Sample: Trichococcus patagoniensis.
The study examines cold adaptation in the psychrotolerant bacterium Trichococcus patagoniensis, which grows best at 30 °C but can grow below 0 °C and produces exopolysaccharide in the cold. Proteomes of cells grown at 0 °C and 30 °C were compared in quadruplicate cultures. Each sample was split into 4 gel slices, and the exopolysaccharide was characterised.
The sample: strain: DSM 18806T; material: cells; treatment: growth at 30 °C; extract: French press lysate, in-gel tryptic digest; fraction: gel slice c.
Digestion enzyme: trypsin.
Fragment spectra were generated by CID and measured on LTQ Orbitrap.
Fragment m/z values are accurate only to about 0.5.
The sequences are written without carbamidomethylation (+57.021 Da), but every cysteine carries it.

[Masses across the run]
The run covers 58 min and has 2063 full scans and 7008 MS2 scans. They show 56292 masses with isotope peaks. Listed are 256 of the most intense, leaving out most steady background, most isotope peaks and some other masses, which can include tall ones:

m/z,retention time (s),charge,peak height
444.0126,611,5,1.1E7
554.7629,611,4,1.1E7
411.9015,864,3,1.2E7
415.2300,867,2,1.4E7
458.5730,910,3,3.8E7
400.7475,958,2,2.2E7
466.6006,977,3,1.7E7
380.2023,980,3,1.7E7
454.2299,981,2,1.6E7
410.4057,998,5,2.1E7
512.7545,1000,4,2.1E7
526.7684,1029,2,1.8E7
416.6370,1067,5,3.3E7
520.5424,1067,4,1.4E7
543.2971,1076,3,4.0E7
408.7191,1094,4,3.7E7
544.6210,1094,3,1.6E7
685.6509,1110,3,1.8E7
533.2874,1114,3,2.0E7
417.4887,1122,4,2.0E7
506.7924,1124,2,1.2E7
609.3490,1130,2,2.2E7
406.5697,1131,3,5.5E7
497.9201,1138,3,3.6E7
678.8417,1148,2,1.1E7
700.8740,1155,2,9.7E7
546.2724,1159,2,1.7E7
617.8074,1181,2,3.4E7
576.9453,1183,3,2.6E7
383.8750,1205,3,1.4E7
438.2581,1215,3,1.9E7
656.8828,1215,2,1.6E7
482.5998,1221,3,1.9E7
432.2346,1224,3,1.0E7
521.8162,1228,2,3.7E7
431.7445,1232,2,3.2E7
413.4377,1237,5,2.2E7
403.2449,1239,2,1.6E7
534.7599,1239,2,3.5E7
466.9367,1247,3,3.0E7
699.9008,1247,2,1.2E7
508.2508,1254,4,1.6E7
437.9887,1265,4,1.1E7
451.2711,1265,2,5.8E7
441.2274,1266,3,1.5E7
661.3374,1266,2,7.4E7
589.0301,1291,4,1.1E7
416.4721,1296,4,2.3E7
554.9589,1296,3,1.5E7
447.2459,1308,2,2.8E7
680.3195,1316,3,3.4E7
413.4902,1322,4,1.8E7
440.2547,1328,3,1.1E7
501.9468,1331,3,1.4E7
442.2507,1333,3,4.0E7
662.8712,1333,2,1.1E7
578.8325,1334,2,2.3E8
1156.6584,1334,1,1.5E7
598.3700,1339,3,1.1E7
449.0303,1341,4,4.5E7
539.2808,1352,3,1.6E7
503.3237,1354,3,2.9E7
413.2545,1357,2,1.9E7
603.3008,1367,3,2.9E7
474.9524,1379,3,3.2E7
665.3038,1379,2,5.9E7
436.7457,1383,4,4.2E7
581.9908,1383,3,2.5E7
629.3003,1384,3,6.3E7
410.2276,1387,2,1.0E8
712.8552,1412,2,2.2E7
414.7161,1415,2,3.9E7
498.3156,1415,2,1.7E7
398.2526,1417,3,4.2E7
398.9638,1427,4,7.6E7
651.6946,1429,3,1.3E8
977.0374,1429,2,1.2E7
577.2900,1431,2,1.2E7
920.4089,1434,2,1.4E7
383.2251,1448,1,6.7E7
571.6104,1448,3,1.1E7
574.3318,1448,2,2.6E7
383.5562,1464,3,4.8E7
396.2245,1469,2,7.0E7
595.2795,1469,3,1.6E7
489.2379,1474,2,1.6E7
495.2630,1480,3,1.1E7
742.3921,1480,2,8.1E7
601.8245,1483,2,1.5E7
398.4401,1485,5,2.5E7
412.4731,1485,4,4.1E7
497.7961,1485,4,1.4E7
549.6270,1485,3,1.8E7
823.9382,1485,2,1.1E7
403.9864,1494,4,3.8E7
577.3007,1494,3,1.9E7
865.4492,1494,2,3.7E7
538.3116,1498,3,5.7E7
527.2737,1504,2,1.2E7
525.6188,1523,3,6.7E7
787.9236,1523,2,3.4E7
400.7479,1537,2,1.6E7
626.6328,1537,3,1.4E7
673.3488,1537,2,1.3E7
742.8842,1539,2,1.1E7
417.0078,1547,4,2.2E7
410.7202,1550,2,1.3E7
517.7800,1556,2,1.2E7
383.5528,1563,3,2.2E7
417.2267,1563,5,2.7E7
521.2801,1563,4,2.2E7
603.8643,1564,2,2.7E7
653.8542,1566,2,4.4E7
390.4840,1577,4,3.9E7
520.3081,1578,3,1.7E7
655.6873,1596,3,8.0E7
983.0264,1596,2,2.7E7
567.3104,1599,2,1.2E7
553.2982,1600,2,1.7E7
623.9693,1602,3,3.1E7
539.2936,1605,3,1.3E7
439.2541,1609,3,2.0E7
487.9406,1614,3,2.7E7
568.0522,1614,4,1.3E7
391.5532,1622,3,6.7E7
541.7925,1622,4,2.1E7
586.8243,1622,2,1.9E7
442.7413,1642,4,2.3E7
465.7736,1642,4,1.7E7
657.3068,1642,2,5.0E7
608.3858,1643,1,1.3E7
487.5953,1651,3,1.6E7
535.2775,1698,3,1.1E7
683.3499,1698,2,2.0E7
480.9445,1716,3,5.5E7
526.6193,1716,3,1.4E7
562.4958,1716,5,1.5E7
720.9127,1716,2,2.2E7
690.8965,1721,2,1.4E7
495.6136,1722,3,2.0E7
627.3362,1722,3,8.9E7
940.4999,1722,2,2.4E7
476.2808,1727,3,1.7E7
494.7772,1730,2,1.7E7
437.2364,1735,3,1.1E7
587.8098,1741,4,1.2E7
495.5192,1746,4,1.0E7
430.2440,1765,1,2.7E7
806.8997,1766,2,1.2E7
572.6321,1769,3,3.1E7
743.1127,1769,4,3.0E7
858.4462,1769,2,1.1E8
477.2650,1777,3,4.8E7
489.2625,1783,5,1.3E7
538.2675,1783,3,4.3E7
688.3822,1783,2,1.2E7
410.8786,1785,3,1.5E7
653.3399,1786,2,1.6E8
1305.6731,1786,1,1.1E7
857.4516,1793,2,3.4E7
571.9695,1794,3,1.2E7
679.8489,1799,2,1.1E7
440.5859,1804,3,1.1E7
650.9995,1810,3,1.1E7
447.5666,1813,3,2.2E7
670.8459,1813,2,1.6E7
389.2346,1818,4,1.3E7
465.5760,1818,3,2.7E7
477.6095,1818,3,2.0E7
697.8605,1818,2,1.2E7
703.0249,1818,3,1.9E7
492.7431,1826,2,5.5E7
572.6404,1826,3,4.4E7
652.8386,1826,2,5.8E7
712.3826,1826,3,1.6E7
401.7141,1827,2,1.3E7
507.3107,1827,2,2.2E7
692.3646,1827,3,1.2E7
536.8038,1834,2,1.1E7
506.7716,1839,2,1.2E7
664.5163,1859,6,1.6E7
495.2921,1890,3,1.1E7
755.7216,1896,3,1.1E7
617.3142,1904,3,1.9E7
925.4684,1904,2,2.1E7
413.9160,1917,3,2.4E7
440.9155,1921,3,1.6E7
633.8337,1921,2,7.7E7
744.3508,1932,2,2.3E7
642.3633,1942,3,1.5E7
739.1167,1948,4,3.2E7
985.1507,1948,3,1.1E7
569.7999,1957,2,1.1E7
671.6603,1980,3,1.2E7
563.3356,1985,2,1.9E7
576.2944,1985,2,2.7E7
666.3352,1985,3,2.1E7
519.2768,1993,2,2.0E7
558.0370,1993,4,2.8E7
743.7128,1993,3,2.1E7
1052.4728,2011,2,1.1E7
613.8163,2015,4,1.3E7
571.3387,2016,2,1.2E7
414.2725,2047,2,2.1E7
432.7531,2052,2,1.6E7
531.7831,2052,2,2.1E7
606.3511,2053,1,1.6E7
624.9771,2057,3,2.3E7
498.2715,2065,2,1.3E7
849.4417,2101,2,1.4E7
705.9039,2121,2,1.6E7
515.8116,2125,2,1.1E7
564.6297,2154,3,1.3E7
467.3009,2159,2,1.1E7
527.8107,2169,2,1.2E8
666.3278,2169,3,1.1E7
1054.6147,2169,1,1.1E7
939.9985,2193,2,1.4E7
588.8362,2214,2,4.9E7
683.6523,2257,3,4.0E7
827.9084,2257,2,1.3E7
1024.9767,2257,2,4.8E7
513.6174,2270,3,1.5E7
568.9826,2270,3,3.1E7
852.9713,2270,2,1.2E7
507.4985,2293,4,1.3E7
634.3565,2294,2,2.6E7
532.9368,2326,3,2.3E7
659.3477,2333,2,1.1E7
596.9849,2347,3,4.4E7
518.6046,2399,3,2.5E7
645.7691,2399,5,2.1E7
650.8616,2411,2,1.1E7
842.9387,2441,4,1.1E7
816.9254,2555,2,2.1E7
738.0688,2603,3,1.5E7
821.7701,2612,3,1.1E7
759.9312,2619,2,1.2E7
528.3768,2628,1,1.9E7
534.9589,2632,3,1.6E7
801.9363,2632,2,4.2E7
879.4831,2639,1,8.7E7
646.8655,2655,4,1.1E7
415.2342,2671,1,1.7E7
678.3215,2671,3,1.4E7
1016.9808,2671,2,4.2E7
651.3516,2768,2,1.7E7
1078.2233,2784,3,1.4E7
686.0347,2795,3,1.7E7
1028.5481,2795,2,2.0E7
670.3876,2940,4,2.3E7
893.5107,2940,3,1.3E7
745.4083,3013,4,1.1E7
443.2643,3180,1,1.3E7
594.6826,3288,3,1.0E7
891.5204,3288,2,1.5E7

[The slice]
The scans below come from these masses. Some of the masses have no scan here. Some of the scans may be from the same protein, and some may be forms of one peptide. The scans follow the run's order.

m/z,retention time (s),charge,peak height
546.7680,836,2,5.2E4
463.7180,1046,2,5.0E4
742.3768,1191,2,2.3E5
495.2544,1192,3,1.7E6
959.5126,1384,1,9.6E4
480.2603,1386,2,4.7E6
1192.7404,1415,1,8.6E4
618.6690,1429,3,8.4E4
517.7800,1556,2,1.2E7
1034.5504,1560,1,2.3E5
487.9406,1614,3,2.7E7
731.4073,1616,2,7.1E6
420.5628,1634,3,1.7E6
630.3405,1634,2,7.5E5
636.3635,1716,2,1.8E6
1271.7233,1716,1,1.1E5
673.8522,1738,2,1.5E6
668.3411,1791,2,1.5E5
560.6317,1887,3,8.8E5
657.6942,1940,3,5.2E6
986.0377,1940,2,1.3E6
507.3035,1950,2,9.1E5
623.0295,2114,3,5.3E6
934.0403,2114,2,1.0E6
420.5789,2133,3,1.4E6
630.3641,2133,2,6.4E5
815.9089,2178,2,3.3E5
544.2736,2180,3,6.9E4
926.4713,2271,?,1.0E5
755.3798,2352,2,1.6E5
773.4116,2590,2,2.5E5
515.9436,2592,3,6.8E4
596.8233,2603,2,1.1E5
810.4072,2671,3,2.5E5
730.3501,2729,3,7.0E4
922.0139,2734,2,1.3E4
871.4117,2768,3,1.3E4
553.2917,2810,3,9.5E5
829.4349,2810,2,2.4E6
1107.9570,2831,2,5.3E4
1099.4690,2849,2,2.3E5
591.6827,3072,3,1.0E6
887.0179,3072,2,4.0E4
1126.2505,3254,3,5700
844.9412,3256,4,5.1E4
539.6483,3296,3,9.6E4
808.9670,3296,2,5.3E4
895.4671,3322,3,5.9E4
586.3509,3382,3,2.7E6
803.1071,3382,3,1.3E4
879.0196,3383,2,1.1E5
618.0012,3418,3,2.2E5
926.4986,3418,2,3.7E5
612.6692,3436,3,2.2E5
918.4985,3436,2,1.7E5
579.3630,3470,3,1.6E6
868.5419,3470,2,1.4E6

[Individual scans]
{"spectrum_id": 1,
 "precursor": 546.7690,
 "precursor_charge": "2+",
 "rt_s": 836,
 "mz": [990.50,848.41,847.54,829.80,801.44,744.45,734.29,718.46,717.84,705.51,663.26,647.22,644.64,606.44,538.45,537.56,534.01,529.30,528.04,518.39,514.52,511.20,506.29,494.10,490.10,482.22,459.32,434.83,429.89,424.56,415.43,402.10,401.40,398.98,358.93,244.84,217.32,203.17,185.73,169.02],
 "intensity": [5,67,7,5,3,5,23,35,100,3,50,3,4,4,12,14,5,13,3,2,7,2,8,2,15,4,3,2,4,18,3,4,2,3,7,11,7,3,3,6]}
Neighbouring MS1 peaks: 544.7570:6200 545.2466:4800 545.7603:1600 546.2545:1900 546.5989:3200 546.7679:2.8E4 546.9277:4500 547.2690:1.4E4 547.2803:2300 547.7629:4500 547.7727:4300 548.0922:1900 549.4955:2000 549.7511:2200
Peak labels: 244.84 -> b2, 402.10 -> a4, 424.56 -> y8++, 459.32 -> y4, 490.10 -> y9++, 537.56 -> p-H2O++, 663.26 -> y6, 734.29 -> y7, 848.41 -> y8
Peptide: LMNAGM[+15.9949]NVAR
How sure: 99%
Also possible: n/a

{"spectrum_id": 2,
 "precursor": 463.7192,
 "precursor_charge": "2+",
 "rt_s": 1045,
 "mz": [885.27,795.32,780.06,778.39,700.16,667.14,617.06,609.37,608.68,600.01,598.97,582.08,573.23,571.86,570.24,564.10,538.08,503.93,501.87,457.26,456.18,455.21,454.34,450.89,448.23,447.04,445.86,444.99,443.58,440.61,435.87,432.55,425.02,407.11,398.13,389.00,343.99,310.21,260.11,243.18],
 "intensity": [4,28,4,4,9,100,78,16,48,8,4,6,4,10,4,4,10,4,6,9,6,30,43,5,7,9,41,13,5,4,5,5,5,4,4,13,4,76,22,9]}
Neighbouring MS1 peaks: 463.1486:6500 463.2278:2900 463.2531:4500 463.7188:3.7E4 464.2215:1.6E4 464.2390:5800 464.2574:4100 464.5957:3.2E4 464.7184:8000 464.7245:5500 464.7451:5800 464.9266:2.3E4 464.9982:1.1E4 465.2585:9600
Peak labels: 260.11 -> b2, 310.21 -> y2, 389.00 -> b3, 398.13 -> y6++, 407.11 -> y3-H2O, 425.02 -> y3, 454.34 -> p-H2O++, 538.08 -> y4, 598.97 -> b5-H2O, 600.01 -> b5-NH3, 617.06 -> b5, 667.14 -> y5, 780.06 -> b6, 795.32 -> y6
Peptide: MQEIDYK
How sure: 99%
Also possible: n/a

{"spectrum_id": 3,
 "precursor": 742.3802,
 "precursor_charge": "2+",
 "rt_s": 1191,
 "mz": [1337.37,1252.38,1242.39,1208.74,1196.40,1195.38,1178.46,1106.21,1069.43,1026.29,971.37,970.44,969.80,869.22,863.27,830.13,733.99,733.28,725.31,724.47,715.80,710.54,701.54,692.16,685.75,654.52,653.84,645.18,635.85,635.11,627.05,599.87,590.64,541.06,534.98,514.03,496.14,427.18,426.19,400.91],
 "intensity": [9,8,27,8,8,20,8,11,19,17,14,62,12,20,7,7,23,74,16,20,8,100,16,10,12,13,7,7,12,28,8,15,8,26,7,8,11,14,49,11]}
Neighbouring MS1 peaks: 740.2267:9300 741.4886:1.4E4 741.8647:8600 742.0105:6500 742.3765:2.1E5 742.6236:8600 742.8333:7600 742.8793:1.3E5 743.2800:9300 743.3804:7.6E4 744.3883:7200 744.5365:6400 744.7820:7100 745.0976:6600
Peak labels: 426.19 -> y4, 427.18 -> y4 iso1, 496.14 -> b5-H2O, 514.03 -> b5, 541.06 -> y5, 590.64 -> y11-H2O++, 599.87 -> y11++, 635.11 -> y12++, 685.75 -> y13++, 733.28 -> p-H2O++, 830.13 -> b8, 869.22 -> y8, 970.44 -> y9, 971.37 -> y9 iso1, 1069.43 -> y10, 1178.46 -> b11-NH3, 1195.38 -> b11, 1196.40 -> b11 iso1
Peptide: LTAEVTQSLDHGGR
How sure: 99%
Also possible: n/a

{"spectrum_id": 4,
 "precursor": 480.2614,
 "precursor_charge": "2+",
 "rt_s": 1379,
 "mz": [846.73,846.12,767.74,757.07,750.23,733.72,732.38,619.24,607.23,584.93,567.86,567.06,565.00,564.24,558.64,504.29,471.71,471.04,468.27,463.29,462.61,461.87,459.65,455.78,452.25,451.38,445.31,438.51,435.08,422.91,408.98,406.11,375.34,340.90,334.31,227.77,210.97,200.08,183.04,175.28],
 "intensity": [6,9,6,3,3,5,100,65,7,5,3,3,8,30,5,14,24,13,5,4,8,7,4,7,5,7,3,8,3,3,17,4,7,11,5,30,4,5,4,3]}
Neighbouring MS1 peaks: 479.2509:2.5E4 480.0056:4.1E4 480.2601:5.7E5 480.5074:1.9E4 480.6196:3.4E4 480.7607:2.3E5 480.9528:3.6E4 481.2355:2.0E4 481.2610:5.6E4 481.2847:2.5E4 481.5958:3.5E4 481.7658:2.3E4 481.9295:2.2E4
Peak labels: 200.08 -> a2, 210.97 -> b2-NH3, 227.77 -> b2, 340.90 -> b3, 471.04 -> p-H2O++, 504.29 -> y4, 567.06 -> b5-H2O, 584.93 -> b5, 619.24 -> y5, 732.38 -> y6, 846.12 -> y7
Peptide: INIDESIR
How sure: 99%
Also possible: n/a

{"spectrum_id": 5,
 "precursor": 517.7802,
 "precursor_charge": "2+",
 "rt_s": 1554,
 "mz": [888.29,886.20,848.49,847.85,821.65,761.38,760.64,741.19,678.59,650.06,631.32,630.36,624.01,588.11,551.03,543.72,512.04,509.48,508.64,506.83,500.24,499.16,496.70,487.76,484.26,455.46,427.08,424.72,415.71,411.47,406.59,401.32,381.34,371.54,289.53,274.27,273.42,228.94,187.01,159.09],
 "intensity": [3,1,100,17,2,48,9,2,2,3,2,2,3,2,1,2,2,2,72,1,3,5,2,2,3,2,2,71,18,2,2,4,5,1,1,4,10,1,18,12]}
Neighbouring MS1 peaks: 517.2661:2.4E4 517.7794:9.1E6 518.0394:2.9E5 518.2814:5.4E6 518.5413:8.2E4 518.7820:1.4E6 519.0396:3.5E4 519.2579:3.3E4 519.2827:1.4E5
Peak labels: 159.09 -> a2, 187.01 -> b2, 381.34 -> y6++, 415.71 -> y7-H2O++, 424.72 -> y7++, 484.26 -> b5, 508.64 -> p-H2O++, 741.19 -> b7-H2O, 761.38 -> y6, 848.49 -> y7, 888.29 -> b8
Peptide: SVSPLFQEK
How sure: 99%
Also possible: n/a

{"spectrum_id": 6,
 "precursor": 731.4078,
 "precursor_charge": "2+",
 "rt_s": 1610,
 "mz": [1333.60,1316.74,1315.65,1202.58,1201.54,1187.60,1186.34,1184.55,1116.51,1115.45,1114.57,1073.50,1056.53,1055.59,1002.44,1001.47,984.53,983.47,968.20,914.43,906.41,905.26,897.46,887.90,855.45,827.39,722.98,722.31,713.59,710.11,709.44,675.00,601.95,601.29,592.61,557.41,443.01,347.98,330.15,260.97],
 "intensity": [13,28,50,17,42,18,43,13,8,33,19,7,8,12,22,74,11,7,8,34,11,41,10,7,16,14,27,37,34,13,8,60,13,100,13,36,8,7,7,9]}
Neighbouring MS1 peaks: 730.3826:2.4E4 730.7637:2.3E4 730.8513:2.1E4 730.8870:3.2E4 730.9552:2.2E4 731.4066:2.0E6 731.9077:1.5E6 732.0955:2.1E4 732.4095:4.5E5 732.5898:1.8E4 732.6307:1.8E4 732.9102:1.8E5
Peak labels: 260.97 -> b2, 347.98 -> b3, 557.41 -> y5, 601.29 -> y11++, 675.00 -> y12++, 713.59 -> y6, 722.31 -> p-H2O++, 827.39 -> y7, 897.46 -> y8-NH3, 905.26 -> b8, 906.41 -> b8 iso1, 914.43 -> y8, 983.47 -> y9-H2O, 984.53 -> b9-H2O or y9-NH3, 1001.47 -> y9, 1114.57 -> y10, 1115.45 -> b10, 1116.51 -> b10 iso1, 1184.55 -> y11-NH3, 1201.54 -> y11, 1202.58 -> y11 iso1, 1315.65 -> b12, 1316.74 -> b12 iso1
Peptide: IFSLSSNRPLAEK
How sure: 99%
Also possible: n/a

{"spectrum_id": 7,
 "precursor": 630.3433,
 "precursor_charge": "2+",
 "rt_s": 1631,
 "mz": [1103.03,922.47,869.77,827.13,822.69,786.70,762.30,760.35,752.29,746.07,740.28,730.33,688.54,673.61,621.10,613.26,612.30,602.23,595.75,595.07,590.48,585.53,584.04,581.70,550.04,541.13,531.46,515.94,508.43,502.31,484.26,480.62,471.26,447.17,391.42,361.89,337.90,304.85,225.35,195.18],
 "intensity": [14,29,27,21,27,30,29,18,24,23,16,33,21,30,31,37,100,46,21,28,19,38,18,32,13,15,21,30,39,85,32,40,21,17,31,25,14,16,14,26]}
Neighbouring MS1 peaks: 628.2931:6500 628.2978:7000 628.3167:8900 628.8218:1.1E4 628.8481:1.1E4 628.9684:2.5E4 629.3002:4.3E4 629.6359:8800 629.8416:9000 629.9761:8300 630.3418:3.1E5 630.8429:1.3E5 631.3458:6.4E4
Peak labels: 225.35 -> b2, 361.89 -> b7++, 391.42 -> y3, 508.43 -> b5, 621.10 -> p-H2O++, 752.29 -> y6, 869.77 -> b8, 922.47 -> y8
Peptide: SHIVAITFSER
How sure: 98%
Also possible: n/a

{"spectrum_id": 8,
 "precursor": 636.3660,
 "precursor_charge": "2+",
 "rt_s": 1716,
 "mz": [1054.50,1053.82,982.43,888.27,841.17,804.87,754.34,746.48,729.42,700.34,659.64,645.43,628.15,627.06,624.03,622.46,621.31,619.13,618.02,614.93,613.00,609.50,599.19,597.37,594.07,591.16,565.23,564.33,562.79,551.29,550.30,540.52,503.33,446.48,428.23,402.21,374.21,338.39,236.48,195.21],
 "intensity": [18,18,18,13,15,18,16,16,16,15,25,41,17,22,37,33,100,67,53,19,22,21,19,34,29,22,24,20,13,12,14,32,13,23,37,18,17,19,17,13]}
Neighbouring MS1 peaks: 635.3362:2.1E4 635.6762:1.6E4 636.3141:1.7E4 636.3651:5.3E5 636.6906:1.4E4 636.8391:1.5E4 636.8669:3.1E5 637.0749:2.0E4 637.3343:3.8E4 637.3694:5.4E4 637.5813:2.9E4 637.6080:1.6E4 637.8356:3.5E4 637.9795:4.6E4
Peak labels: 402.21 -> y4, 1054.50 -> b11
Peptide: AVVALSAEEAIAK
How sure: 90%
Also possible: n/a

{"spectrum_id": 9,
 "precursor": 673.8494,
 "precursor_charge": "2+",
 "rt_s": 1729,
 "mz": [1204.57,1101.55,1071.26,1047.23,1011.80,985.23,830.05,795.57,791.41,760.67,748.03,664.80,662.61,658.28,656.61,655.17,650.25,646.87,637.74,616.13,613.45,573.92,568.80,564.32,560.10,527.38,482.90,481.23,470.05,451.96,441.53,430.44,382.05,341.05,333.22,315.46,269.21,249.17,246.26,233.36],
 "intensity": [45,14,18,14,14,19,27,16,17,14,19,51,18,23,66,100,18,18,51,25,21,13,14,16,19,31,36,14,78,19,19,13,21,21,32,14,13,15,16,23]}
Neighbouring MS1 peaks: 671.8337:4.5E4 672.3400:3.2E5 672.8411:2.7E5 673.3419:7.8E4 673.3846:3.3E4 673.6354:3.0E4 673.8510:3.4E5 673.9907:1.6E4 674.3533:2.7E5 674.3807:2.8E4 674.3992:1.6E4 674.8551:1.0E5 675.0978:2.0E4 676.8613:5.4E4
Peak labels: 333.22 -> y3, 573.92 -> y11++, 616.13 -> y5, 664.80 -> p-H2O++
Peptide: SLVVTSSGPWEGK
How sure: 90%
Also possible: n/a

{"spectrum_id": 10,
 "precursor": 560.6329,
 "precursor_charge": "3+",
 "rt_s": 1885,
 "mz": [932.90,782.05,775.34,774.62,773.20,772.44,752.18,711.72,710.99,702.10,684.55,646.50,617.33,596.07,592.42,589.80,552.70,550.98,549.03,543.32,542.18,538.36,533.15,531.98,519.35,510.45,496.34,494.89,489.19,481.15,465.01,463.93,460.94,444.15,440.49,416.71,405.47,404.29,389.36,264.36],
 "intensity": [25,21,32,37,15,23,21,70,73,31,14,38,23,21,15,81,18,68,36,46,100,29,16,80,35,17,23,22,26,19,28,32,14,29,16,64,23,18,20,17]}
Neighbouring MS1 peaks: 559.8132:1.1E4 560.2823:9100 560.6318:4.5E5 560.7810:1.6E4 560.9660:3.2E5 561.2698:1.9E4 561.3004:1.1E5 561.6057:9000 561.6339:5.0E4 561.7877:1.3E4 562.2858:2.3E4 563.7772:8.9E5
Peak labels: 589.80 -> y10++ or b10++, 617.33 -> b5, 646.50 -> y11++, 710.99 -> y12++, 772.44 -> y7, 775.34 -> y13++
Peptide: MQEIDYKGVNTILR
How sure: 99%
Also possible: n/a

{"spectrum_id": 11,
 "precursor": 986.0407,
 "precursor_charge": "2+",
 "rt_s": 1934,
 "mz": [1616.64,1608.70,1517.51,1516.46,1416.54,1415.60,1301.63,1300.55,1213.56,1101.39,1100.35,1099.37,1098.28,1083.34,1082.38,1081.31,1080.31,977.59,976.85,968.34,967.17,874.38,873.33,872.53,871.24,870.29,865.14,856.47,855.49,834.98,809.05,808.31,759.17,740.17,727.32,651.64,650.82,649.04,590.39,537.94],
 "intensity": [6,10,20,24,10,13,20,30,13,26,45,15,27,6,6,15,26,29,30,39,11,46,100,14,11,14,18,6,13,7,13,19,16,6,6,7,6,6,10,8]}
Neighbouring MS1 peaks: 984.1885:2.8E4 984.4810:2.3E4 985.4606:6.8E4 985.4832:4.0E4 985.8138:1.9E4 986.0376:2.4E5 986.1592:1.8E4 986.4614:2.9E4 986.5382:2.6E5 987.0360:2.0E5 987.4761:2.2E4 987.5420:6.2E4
Peak labels: 537.94 -> b5-H2O, 590.39 -> y5, 650.82 -> y12++, 740.17 -> b7-H2O, 759.17 -> y7-NH3 or y14++, 808.31 -> y15++, 865.14 -> y16++, 873.33 -> y8, 874.38 -> y8 iso1, 967.17 -> b9-H2O, 968.34 -> b9-NH3 or y9-H2O, 976.85 -> p-H2O++, 1080.31 -> b10-H2O, 1081.31 -> b10-H2O iso1, 1083.34 -> y10-NH3, 1098.28 -> b10, 1099.37 -> b10 iso1, 1100.35 -> y10, 1101.39 -> y10 iso1, 1213.56 -> y11, 1300.55 -> y12, 1301.63 -> y12 iso1, 1415.60 -> y13, 1416.54 -> y13 iso1, 1516.46 -> y14, 1517.51 -> y14 iso1, 1608.70 -> b15
Peptide: ELIVTDSINIPADKVSEK
How sure: 99%
Also possible: n/a

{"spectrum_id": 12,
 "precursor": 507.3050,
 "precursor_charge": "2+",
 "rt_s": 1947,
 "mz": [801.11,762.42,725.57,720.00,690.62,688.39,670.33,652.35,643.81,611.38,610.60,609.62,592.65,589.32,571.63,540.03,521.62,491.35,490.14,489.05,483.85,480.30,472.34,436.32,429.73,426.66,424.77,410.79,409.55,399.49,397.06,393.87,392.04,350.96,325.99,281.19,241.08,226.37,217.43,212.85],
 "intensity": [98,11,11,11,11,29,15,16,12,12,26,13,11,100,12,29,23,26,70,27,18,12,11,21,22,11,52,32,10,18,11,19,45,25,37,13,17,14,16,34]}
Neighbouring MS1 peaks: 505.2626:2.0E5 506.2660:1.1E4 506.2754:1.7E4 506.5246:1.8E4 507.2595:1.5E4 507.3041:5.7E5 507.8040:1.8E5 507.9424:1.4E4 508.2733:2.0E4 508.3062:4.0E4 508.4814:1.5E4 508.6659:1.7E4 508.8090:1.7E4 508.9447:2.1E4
Peak labels: 212.85 -> b2, 325.99 -> b3, 540.03 -> b5, 589.32 -> y5, 801.11 -> y7
Peptide: VLLVDADLR
How sure: 99%
Also possible: n/a

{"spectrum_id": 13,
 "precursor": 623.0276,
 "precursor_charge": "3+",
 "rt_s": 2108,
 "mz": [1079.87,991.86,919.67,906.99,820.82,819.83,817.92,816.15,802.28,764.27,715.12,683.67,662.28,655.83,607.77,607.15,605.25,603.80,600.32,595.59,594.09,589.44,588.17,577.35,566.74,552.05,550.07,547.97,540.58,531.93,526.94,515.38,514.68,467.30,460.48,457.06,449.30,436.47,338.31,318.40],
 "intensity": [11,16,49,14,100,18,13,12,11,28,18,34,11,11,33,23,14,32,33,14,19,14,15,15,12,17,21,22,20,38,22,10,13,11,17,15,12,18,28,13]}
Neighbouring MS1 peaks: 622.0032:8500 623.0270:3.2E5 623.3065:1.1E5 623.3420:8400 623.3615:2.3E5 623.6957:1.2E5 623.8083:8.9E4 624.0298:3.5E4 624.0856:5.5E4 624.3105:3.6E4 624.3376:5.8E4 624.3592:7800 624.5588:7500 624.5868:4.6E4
Peak labels: 547.97 -> b10++ or y14+++, 605.25 -> b11++, 715.12 -> y12++, 764.27 -> y13++, 820.82 -> y14++
Peptide: LILVGKDNQIDEQILR
How sure: 90%
Also possible: n/a

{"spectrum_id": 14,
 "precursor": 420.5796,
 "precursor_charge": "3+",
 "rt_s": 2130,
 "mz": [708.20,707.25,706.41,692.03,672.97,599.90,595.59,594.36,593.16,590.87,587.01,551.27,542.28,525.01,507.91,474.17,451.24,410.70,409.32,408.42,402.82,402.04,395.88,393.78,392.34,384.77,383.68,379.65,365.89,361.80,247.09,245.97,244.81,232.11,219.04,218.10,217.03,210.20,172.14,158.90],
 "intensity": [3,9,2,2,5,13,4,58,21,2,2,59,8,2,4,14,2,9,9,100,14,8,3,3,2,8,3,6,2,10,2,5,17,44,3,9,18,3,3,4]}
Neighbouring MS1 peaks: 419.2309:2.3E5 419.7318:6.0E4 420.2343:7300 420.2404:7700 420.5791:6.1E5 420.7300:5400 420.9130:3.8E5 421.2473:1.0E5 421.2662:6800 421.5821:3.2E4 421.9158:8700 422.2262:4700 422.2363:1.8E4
Peak labels: 158.90 -> b2, 393.78 -> b8++, 474.17 -> y4, 507.91 -> y9++, 551.27 -> y10++, 594.36 -> y11++
Peptide: ASSLKDALDVLK
How sure: 99%
Also possible: n/a

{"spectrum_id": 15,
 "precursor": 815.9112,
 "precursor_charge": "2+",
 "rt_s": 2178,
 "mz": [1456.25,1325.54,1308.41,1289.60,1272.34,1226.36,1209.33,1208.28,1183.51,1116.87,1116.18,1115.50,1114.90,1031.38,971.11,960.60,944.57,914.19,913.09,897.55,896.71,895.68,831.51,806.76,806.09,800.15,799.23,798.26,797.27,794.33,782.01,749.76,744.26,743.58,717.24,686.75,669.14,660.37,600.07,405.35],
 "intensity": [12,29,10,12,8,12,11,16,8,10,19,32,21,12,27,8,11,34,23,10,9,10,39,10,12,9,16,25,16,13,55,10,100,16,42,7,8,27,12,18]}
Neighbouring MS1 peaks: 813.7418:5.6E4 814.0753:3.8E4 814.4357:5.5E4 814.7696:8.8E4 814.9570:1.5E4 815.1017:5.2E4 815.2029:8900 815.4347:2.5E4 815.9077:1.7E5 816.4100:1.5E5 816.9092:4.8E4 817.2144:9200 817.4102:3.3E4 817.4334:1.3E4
Peak labels: 600.07 -> b5, 660.37 -> y6, 669.14 -> b6-H2O, 717.24 -> y7, 806.76 -> p-H2O++, 831.51 -> y8, 914.19 -> b8, 944.57 -> y9, 971.11 -> b9, 1031.38 -> y10, 1226.36 -> b12, 1289.60 -> y12, 1308.41 -> b13-NH3, 1325.54 -> b13
Peptide: DLIEESINGPSAVMR
How sure: 99%
Also possible: n/a

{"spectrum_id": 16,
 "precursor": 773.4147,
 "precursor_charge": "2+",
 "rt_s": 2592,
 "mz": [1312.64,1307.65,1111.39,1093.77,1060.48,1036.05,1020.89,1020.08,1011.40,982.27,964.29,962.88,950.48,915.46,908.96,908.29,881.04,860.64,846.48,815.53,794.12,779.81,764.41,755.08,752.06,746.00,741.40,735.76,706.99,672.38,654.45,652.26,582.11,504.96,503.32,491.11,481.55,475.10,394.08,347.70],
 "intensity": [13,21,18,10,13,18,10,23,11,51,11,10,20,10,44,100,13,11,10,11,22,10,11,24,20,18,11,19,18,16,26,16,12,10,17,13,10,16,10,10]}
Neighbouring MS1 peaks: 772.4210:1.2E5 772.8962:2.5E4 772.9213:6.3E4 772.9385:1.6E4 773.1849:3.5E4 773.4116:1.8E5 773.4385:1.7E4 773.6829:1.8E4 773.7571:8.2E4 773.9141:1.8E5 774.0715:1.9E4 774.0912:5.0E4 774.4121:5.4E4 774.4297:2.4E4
Peak labels: 491.11 -> y5, 582.11 -> b5, 752.06 -> y8, 764.41 -> p-H2O++, 794.12 -> b7, 964.29 -> y10, 1312.64 -> b13
Peptide: GFLYTVLSSSGSISK
How sure: 99%
Also possible: n/a

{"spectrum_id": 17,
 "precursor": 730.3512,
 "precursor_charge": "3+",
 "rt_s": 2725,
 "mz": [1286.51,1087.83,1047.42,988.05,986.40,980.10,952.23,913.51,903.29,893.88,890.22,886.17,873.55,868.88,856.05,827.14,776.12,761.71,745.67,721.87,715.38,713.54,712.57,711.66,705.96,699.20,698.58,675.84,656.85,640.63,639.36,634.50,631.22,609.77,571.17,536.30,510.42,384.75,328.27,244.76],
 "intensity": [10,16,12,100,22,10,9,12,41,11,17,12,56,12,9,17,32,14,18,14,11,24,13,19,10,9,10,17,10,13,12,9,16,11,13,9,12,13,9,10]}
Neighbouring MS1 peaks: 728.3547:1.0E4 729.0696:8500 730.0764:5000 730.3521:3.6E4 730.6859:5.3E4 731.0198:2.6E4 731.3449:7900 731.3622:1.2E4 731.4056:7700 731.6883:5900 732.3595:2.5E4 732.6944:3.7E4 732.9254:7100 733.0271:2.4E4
Peak labels: 384.75 -> y6++, 510.42 -> y4, 639.36 -> y5, 640.63 -> b12++, 675.84 -> b13++, 711.66 -> b14++, 776.12 -> b15++, 868.88 -> b17++, 903.29 -> y16++, 988.05 -> y18++
Peptide: TLAVPIVHMMDAAAEEGDYR
How sure: 90%
Also possible: n/a

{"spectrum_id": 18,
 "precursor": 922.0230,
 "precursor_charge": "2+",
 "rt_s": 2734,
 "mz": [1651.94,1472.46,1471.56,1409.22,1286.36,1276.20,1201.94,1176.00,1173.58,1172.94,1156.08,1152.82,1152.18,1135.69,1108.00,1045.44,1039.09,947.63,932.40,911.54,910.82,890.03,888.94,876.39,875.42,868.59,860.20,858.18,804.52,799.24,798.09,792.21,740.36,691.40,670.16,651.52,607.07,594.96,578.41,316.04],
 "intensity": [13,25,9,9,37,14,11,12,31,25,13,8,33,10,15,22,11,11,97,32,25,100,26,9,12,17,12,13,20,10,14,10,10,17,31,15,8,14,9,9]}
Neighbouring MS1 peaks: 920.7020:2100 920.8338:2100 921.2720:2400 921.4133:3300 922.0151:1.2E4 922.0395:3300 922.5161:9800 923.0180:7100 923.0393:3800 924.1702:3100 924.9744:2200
Peak labels: 670.16 -> b5, 691.40 -> y6, 798.09 -> b6, 804.52 -> y7, 858.18 -> y15++ or y8-NH3, 875.42 -> y8, 911.54 -> b7, 932.40 -> y9, 1045.44 -> y10, 1173.58 -> y11, 1286.36 -> y12, 1472.46 -> y13
Peptide: KIEWLQIGAIAM[+15.9949]QGLR
How sure: 99%
Also possible: n/a

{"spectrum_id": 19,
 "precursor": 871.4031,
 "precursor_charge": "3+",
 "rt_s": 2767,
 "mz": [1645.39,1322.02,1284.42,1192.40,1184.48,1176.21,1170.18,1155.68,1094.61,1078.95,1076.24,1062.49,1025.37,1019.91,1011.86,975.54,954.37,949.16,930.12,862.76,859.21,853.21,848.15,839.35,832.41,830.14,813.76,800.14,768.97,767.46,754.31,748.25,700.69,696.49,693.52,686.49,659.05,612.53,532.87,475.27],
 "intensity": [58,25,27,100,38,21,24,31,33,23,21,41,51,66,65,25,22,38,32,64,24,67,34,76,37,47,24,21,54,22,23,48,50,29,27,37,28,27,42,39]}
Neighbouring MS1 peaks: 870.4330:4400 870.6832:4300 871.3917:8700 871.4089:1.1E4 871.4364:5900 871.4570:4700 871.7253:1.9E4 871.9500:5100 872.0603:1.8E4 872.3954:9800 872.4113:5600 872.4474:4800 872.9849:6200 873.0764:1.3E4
Peak labels: 475.27 -> y9++, 532.87 -> y10++, 800.14 -> y14-H2O++, 832.41 -> b14++, 949.16 -> y17++ or y9, 1011.86 -> b17++, 1076.24 -> b18++, 1078.95 -> y19++, 1192.40 -> y21++
Peptide: DILDEEHGSFFEEDPVYELSGGK
How sure: 90%
Also possible: n/a

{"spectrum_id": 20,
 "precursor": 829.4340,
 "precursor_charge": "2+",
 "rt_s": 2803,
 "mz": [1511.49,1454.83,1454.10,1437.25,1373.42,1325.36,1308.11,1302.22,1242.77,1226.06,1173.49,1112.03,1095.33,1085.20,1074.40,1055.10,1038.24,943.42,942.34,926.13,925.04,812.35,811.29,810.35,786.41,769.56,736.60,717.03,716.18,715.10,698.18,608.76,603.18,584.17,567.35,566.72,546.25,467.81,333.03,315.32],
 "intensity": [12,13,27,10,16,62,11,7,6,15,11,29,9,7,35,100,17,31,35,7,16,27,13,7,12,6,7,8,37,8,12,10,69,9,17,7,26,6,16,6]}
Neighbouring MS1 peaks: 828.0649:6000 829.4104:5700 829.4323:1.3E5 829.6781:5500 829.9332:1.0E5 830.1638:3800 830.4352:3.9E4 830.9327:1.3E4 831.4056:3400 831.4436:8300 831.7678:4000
Peak labels: 333.03 -> y3, 546.25 -> y5, 567.35 -> b6-NH3, 584.17 -> b6, 603.18 -> y6, 698.18 -> b7-NH3, 715.10 -> b7, 716.18 -> y7, 717.03 -> y7 iso1, 736.60 -> y14++, 811.29 -> b8-H2O or y8-H2O, 812.35 -> y8-NH3 or b8-NH3, 942.34 -> b9, 943.42 -> y9, 1074.40 -> y10, 1095.33 -> b11-NH3, 1173.49 -> y11, 1325.36 -> b13, 1373.42 -> y13, 1454.83 -> b14 or y14-H2O, 1511.49 -> b15
Peptide: ANVAEVMNIIGNVEGK
How sure: 99%
Also possible: n/a

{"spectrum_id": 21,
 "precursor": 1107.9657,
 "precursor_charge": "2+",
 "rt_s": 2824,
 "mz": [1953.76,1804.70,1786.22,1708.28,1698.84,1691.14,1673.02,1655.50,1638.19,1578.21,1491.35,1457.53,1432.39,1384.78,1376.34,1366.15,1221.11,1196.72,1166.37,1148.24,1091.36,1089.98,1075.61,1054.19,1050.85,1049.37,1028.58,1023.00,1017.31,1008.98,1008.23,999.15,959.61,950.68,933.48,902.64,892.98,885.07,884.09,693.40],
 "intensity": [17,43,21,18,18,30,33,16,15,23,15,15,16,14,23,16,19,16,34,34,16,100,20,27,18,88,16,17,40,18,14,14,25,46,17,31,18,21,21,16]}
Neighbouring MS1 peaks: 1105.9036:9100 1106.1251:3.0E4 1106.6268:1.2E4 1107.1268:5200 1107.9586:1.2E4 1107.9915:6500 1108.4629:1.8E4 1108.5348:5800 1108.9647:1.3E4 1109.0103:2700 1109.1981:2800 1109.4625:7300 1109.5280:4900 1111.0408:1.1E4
Peak labels: 892.98 -> b11, 1049.37 -> y9, 1148.24 -> b14-H2O, 1166.37 -> b14, 1376.34 -> b16, 1491.35 -> b17, 1578.21 -> b18, 1804.70 -> b20, 1953.76 -> y20
Peptide: M[+15.9949]GGSGN[+0.9840]GGSGNTGDPLDSILNDY
How sure: 60%
Also possible: M[+15.9949]GGSGNGGSGN[+0.9840]TGDPLDSILNDY (15%)

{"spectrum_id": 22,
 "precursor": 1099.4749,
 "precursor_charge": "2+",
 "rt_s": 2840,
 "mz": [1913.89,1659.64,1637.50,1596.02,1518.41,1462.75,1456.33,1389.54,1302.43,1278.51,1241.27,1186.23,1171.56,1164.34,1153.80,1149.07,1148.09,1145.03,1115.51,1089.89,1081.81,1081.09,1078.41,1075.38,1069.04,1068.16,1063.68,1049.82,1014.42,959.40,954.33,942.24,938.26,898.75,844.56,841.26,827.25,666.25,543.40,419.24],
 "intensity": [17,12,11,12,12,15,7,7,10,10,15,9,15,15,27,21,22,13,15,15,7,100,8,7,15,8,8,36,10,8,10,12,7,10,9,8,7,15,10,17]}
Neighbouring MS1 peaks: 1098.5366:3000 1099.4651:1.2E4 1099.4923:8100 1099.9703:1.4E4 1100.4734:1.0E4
Peak labels: 959.40 -> b12-H2O, 1164.34 -> y10, 1456.33 -> b17-H2O, 1637.50 -> y16
Peptide: MGGSGNGGSGNTGDPLDSILNDY
How sure: 60%
Also possible: n/a

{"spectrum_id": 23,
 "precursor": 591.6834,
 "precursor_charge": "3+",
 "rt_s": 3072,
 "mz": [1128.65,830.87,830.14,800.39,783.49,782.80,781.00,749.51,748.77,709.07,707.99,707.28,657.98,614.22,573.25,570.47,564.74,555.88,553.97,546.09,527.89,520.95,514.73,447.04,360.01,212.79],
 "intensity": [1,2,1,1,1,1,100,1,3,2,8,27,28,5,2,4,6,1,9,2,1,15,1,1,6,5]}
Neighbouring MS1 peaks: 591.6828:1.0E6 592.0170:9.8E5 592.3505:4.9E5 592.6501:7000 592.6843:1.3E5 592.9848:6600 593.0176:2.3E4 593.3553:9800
Peak labels: 212.79 -> b2, 360.01 -> b3, 520.95 -> y14+++ or y9++, 546.09 -> b5, 553.97 -> y15+++, 564.74 -> y10++, 614.22 -> y11++, 657.98 -> y12++, 707.28 -> y13++, 781.00 -> y14++, 800.39 -> y7, 830.87 -> y15++
Peptide: IVM[+15.9949]VSVSQLIAEAIKR
How sure: 99%
Also possible: n/a

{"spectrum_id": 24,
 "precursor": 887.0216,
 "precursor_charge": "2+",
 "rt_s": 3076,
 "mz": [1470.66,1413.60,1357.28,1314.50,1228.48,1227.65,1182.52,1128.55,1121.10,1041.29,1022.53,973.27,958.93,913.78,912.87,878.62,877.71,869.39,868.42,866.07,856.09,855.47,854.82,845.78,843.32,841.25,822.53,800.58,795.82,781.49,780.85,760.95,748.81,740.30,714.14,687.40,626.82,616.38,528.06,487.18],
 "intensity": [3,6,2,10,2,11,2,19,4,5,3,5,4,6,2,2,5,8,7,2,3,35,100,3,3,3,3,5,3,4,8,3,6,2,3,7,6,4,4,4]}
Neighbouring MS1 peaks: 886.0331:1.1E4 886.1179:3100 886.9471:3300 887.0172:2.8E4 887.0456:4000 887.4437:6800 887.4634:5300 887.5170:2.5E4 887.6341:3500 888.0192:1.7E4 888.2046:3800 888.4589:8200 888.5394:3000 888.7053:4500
Peak labels: 487.18 -> y4, 528.06 -> b5-H2O, 616.38 -> y5, 687.40 -> y6, 714.14 -> b7-H2O, 780.85 -> y14++, 800.58 -> y7, 843.32 -> b8-NH3, 973.27 -> b9, 1128.55 -> y10, 1227.65 -> y11, 1228.48 -> y11 iso1, 1314.50 -> y12, 1413.60 -> y13, 1470.66 -> b14
Peptide: IVM[+15.9949]VSVSQLIAEAIKR
How sure: 99%
Also possible: n/a

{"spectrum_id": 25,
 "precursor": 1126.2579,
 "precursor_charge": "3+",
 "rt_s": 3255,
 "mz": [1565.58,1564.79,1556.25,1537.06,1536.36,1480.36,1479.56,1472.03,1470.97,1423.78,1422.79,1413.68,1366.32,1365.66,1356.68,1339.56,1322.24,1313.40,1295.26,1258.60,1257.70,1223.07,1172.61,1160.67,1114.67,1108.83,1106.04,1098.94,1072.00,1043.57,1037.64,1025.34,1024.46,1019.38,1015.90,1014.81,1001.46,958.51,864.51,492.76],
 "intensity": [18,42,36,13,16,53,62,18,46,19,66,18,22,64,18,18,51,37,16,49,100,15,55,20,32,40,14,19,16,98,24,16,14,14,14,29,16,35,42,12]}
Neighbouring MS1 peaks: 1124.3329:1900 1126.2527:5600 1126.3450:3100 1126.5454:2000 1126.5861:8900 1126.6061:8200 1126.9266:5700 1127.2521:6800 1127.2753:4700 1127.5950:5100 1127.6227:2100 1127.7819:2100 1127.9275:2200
Peak labels: 864.51 -> y16++, 958.51 -> y18++, 1001.46 -> y9, 1014.81 -> y19++, 1043.57 -> y30+++, 1172.61 -> y22++, 1257.70 -> y24++, 1322.24 -> y25++, 1356.68 -> y26-H2O++, 1365.66 -> y26++, 1413.68 -> y27-H2O++, 1422.79 -> y27++, 1479.56 -> y28++, 1536.36 -> y29++, 1537.06 -> b29++, 1564.79 -> y30++
Peptide: TFGLNNSEGLTTLLTSPDKEAADVINKIEGTK
How sure: 99%
Also possible: n/a

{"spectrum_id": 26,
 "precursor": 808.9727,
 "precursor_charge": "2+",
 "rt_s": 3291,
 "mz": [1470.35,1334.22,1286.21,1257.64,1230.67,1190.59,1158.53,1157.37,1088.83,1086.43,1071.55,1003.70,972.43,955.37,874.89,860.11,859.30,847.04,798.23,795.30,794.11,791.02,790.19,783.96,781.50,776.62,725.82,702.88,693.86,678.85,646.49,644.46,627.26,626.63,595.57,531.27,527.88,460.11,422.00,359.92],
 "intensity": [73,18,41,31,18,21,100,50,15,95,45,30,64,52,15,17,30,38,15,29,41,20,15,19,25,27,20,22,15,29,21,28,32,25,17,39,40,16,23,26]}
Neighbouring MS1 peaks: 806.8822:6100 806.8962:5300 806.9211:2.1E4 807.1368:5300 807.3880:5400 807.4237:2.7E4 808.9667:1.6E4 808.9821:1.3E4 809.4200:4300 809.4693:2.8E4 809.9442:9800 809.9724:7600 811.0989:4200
Relative to scan 23, the neutral mass is about 156.10 Da lighter. Shared peaks include scan 23's b3. Shifted by that mass, divided by the ion's charge: that scan's y7 to 644.46 (y6 here), y14++ to 702.88 (y13++ here).
Peak labels: 359.92 -> b3, 460.11 -> y4, 531.27 -> y5, 627.26 -> b6-H2O, 644.46 -> y6, 693.86 -> y13-H2O++, 702.88 -> y13++, 955.37 -> b9-H2O or y9-NH3, 972.43 -> y9, 1071.55 -> y10, 1086.43 -> b10, 1157.37 -> b11, 1158.53 -> y11, 1257.64 -> y12
Peptide: IVM[+15.9949]VSVSQLIAEAIK
How sure: 99%
Also possible: n/a

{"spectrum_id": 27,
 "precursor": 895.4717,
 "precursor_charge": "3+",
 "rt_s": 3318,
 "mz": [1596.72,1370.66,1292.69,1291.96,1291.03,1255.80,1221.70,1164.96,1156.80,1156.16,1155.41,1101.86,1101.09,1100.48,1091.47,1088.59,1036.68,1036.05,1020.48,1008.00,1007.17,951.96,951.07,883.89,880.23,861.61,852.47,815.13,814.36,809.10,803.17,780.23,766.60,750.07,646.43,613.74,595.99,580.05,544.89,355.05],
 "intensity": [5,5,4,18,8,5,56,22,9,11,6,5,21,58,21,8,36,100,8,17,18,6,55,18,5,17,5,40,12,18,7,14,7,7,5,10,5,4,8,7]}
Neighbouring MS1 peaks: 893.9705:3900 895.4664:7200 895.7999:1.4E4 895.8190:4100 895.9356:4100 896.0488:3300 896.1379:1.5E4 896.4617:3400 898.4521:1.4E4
Peak labels: 544.89 -> y10++, 646.43 -> y6, 780.23 -> y14++, 809.10 -> y22-H2O+++ or y22-NH3+++, 815.13 -> y22+++, 861.61 -> y8, 951.07 -> y17++, 1020.48 -> b18++, 1036.05 -> y19++, 1088.59 -> y10, 1091.47 -> y20-H2O++, 1100.48 -> y20++, 1164.96 -> y21++, 1221.70 -> y22++, 1255.80 -> b23++, 1370.66 -> b12, 1596.72 -> b14
Peptide: IENQEGLDNIDEILKVSQGLMVAR
How sure: 99%
Also possible: n/a

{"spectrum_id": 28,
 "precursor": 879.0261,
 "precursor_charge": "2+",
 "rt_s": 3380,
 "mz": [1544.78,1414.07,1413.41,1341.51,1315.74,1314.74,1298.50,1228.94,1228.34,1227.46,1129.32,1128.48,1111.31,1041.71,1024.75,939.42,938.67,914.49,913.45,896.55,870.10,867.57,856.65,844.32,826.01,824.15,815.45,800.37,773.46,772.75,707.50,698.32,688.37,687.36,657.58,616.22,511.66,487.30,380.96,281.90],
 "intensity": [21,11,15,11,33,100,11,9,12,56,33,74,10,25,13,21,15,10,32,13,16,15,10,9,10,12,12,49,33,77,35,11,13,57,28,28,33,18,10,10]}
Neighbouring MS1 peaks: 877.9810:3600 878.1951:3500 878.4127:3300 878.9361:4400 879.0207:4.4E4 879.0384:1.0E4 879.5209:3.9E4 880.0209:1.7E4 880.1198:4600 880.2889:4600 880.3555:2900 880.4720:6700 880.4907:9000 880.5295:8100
Relative to scan 23, the neutral mass is about 15.99 Da lighter. The peaks in common include that scan's y7 and y13++. Moved by the same mass, divided by the ion's charge: scan 23's y14++ to 772.75.
Peak labels: 487.30 -> y4, 616.22 -> y5, 687.36 -> y6, 698.32 -> b7-H2O, 707.50 -> y13++, 772.75 -> y14++, 800.37 -> y7, 844.32 -> b8, 870.10 -> p-H2O++, 896.55 -> y8-NH3, 913.45 -> y8, 914.49 -> y8 iso1, 939.42 -> b9-H2O, 1041.71 -> y9, 1128.48 -> y10, 1129.32 -> y10 iso1, 1227.46 -> y11, 1228.34 -> y11 iso1, 1314.74 -> y12, 1315.74 -> y12 iso1, 1341.51 -> b13, 1544.78 -> y14
Peptide: IVMVSVSQLIAEAIKR
How sure: 99%
Also possible: n/a

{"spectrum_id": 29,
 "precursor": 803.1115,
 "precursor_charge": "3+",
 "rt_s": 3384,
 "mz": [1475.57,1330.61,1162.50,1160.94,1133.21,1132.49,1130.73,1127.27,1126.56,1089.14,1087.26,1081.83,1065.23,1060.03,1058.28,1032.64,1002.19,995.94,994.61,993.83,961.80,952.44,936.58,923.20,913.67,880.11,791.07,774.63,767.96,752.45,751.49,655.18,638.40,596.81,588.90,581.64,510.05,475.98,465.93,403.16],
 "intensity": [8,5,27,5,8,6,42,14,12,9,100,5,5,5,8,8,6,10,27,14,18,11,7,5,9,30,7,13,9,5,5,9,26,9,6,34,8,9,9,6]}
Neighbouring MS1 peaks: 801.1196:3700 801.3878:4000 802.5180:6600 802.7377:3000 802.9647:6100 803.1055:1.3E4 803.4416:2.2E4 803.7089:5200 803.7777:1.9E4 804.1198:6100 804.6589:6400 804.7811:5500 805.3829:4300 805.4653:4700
Peak labels: 403.16 -> b4-H2O, 581.64 -> y11++, 638.40 -> y12++, 751.49 -> y14++, 880.11 -> y16++, 936.58 -> y17++, 952.44 -> y9, 993.83 -> b18-H2O++ or y18++, 1087.26 -> y20++, 1130.73 -> y21++, 1132.49 -> b10, 1162.50 -> y11
Peptide: FSGEDLEQLLIPIGKYSIGSLK
How sure: 99%
Also possible: n/a

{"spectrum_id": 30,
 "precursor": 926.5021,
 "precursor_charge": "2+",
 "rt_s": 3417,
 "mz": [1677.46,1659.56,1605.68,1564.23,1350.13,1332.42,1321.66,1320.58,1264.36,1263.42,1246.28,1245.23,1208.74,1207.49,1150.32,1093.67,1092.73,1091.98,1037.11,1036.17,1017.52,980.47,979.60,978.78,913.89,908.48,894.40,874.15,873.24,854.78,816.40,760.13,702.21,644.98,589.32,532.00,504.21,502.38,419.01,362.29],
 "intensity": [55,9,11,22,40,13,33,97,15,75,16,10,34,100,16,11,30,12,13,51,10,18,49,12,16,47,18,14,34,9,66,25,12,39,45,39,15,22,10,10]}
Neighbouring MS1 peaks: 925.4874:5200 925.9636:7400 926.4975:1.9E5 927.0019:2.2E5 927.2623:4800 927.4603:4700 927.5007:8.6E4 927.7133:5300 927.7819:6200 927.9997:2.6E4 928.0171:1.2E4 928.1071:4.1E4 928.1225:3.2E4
Peak labels: 419.01 -> b4, 502.38 -> y4, 504.21 -> a5, 532.00 -> b5, 589.32 -> y5, 644.98 -> b6, 702.21 -> y6, 760.13 -> b7, 816.40 -> y7, 873.24 -> b8, 874.15 -> b8 iso1, 979.60 -> y8, 980.47 -> y8 iso1, 1036.17 -> b9, 1037.11 -> b9 iso1, 1092.73 -> y9, 1093.67 -> y9 iso1, 1150.32 -> b10, 1207.49 -> y10, 1246.28 -> b11-NH3, 1263.42 -> b11, 1264.36 -> b11 iso1, 1320.58 -> y11, 1321.66 -> y11 iso1, 1332.42 -> b12-H2O, 1605.68 -> y14, 1659.56 -> b15-H2O, 1677.46 -> b15
Peptide: M[+15.9949]VDGIIDLYNLSTLIR
How sure: 99%
Also possible: n/a

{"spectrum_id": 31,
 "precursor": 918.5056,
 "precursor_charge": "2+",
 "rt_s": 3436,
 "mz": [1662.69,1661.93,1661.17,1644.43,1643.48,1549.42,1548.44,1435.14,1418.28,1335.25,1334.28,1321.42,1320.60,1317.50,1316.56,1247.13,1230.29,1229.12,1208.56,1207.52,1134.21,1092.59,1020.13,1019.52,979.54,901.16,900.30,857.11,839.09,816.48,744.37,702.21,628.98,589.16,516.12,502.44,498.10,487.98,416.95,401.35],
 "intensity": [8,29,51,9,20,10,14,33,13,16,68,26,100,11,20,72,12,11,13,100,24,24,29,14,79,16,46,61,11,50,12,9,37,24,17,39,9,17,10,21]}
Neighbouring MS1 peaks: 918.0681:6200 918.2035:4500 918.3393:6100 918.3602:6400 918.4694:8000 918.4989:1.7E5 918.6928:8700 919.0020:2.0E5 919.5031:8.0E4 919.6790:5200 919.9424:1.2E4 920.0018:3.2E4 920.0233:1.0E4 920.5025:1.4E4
Relative to scan 30, the neutral mass is about 15.99 Da lighter. The peaks in common include scan 30's y4, y5, y6, y7, y8, y9, y10 and y11. Shifted by that mass: that scan's b5 to 516.12, b6 to 628.98, b7 to 744.37, b8 to 857.11, b9 to 1020.13.
Peak labels: 401.35 -> y3, 487.98 -> a5, 498.10 -> b5-H2O, 502.44 -> y4, 516.12 -> b5, 589.16 -> y5, 628.98 -> b6, 702.21 -> y6, 744.37 -> b7, 816.48 -> y7, 857.11 -> b8, 979.54 -> y8, 1020.13 -> b9, 1092.59 -> y9, 1134.21 -> b10, 1207.52 -> y10, 1208.56 -> y10 iso1, 1316.56 -> b12-H2O, 1320.60 -> y11, 1321.42 -> y11 iso1, 1334.28 -> b12, 1335.25 -> b12 iso1, 1548.44 -> b14, 1549.42 -> b14 iso1
Peptide: MVDGIIDLYNLSTLIR
How sure: 99%
Also possible: n/a

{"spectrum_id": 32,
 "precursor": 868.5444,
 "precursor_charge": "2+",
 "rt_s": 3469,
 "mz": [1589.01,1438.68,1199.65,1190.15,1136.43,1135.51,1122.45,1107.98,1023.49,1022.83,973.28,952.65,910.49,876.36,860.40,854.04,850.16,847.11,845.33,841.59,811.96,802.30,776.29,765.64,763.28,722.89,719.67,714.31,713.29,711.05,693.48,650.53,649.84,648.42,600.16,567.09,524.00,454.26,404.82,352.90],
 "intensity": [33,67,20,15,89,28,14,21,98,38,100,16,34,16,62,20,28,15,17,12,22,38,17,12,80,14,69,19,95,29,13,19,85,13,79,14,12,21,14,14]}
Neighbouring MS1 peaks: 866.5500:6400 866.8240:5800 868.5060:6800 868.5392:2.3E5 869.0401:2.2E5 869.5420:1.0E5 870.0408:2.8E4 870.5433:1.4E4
Peak labels: 600.16 -> y6, 650.53 -> b7, 711.05 -> y14-H2O++, 713.29 -> y7, 714.31 -> y7 iso1, 719.67 -> y14++, 763.28 -> b8, 776.29 -> y15++, 811.96 -> y16++, 860.40 -> y8, 876.36 -> b9, 973.28 -> y9, 1023.49 -> b10, 1136.43 -> b11, 1199.65 -> y11, 1438.68 -> y14
Peptide: IAIPAALLLFIPADAVK
How sure: 99%
Also possible: n/a

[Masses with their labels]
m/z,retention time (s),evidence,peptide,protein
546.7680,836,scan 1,LMNAGM[+15.9949]NVAR,Pyruvate kinase (A0A2T5ILI6)
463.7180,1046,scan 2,MQEIDYK,V/A-type H+-transporting ATPase subunit C (A0A2T5IRG5)
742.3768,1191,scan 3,LTAEVTQSLDHGGR,queA
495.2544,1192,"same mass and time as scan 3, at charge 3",LTAEVTQSLDHGGR,queA
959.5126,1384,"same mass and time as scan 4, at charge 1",INIDESIR,prs
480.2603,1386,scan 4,INIDESIR,prs
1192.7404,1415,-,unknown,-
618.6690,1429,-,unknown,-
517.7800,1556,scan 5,SVSPLFQEK,prs
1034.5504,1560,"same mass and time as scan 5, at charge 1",SVSPLFQEK,prs
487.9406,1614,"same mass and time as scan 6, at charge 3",IFSLSSNRPLAEK,prs
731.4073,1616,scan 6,IFSLSSNRPLAEK,prs
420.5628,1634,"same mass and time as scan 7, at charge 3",SHIVAITFSER,Pyruvate kinase (A0A2T5ILI6)
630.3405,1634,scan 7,SHIVAITFSER,Pyruvate kinase (A0A2T5ILI6)
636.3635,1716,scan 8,AVVALSAEEAIAK,Pyruvate kinase (A0A2T5ILI6)
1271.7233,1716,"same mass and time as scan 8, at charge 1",AVVALSAEEAIAK,Pyruvate kinase (A0A2T5ILI6)
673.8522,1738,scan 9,SLVVTSSGPWEGK,Tyrosine-protein kinase CpsD (A0A2T5IQE0)
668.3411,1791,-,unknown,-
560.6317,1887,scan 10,MQEIDYKGVNTILR,V/A-type H+-transporting ATPase subunit C (A0A2T5IRG5)
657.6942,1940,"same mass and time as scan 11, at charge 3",ELIVTDSINIPADKVSEK,prs
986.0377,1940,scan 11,ELIVTDSINIPADKVSEK,prs
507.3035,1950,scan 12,VLLVDADLR,Tyrosine-protein kinase CpsD (A0A2T5IQE0)
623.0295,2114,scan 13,LILVGKDNQIDEQILR,V/A-type H+-transporting ATPase subunit C (A0A2T5IRG5)
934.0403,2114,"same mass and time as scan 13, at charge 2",LILVGKDNQIDEQILR,V/A-type H+-transporting ATPase subunit C (A0A2T5IRG5)
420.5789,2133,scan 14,ASSLKDALDVLK,V/A-type H+-transporting ATPase subunit C (A0A2T5IRG5)
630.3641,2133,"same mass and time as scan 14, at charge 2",ASSLKDALDVLK,V/A-type H+-transporting ATPase subunit C (A0A2T5IRG5)
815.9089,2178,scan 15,DLIEESINGPSAVMR,V/A-type H+-transporting ATPase subunit C (A0A2T5IRG5)
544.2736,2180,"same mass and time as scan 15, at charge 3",DLIEESINGPSAVMR,V/A-type H+-transporting ATPase subunit C (A0A2T5IRG5)
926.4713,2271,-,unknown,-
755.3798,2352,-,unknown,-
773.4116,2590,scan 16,GFLYTVLSSSGSISK,V/A-type H+-transporting ATPase subunit C (A0A2T5IRG5)
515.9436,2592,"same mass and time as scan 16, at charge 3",GFLYTVLSSSGSISK,V/A-type H+-transporting ATPase subunit C (A0A2T5IRG5)
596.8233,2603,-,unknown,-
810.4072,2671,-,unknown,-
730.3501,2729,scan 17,TLAVPIVHMMDAAAEEGDYR,PTS system mannose-specific IIC component (A0A2T5IL07)
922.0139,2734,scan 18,KIEWLQIGAIAM[+15.9949]QGLR,PTS system mannose-specific IIC component (A0A2T5IL07)
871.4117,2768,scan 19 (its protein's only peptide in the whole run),DILDEEHGSFFEEDPVYELSGGK,Uncharacterized protein (A0A2T5ILN5) (rests on one peptide)
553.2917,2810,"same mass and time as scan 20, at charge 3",ANVAEVMNIIGNVEGK,prs
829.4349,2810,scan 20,ANVAEVMNIIGNVEGK,prs
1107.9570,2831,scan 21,M[+15.9949]GGSGN[+0.9840]GGSGNTGDPLDSILNDY (uncertain),"PTS system mannose-specific IIC component (A0A2T5IL07), if the peptide is right"
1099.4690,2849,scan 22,MGGSGNGGSGNTGDPLDSILNDY (uncertain),"PTS system mannose-specific IIC component (A0A2T5IL07), if the peptide is right"
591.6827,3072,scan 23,IVM[+15.9949]VSVSQLIAEAIKR,prs
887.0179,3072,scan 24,IVM[+15.9949]VSVSQLIAEAIKR,prs
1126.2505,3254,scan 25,TFGLNNSEGLTTLLTSPDKEAADVINKIEGTK,Tyrosine-protein kinase CpsD (A0A2T5IQE0)
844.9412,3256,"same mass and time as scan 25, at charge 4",TFGLNNSEGLTTLLTSPDKEAADVINKIEGTK,Tyrosine-protein kinase CpsD (A0A2T5IQE0)
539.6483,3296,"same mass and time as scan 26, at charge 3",IVM[+15.9949]VSVSQLIAEAIK,prs
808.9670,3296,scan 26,IVM[+15.9949]VSVSQLIAEAIK,prs
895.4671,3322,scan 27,IENQEGLDNIDEILKVSQGLMVAR,Pyruvate kinase (A0A2T5ILI6)
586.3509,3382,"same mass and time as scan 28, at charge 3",IVMVSVSQLIAEAIKR,prs
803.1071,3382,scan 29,FSGEDLEQLLIPIGKYSIGSLK,V/A-type H+-transporting ATPase subunit C (A0A2T5IRG5)
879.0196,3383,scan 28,IVMVSVSQLIAEAIKR,prs
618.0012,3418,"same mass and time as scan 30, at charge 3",M[+15.9949]VDGIIDLYNLSTLIR,V/A-type H+-transporting ATPase subunit C (A0A2T5IRG5)
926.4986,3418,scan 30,M[+15.9949]VDGIIDLYNLSTLIR,V/A-type H+-transporting ATPase subunit C (A0A2T5IRG5)
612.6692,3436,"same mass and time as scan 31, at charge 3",MVDGIIDLYNLSTLIR,V/A-type H+-transporting ATPase subunit C (A0A2T5IRG5)
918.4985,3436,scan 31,MVDGIIDLYNLSTLIR,V/A-type H+-transporting ATPase subunit C (A0A2T5IRG5)
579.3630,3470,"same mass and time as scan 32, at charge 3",IAIPAALLLFIPADAVK,PTS system mannose-specific IIC component (A0A2T5IL07)
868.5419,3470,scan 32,IAIPAALLLFIPADAVK,PTS system mannose-specific IIC component (A0A2T5IL07)

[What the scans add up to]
- Scans 1, 7, 8 and 27: 4 peptides of Pyruvate kinase (C8U37_10753, A0A2T5ILI6). These scans cover residues 23-32, 221-244, 395-405 and 491-503 of its 585 residues.
- Scans 2, 10, 13, 14, 15, 16, 29, 30 and 31: 8 peptides of V/A-type H+-transporting ATPase subunit C (C8U37_101252, A0A2T5IRG5). These scans cover residues 1-14, 32-43, 105-126, 188-203, 212-226, 228-242 and 311-326 of its 335 residues.
- Scans 4, 5, 6, 11, 20, 23, 24, 26 and 28: 7 peptides of Ribose-phosphate pyrophosphokinase (prs, A0A2T5IPA8). These scans cover residues 12-24, 48-55, 205-220, 274-307 and 313-321 of its 326 residues.
- Scans 9, 12 and 25: 3 peptides of Tyrosine-protein kinase CpsD (C8U37_102132, A0A2T5IQE0). These scans cover residues 54-66, 84-92 and 99-130 of its 252 residues.
- Scans 17, 18 and 32: 3 peptides of PTS system mannose-specific IIC component (C8U37_10882, A0A2T5IL07). These scans cover residues 116-168 of its 266 residues. Scans 21 and 22 may belong here too.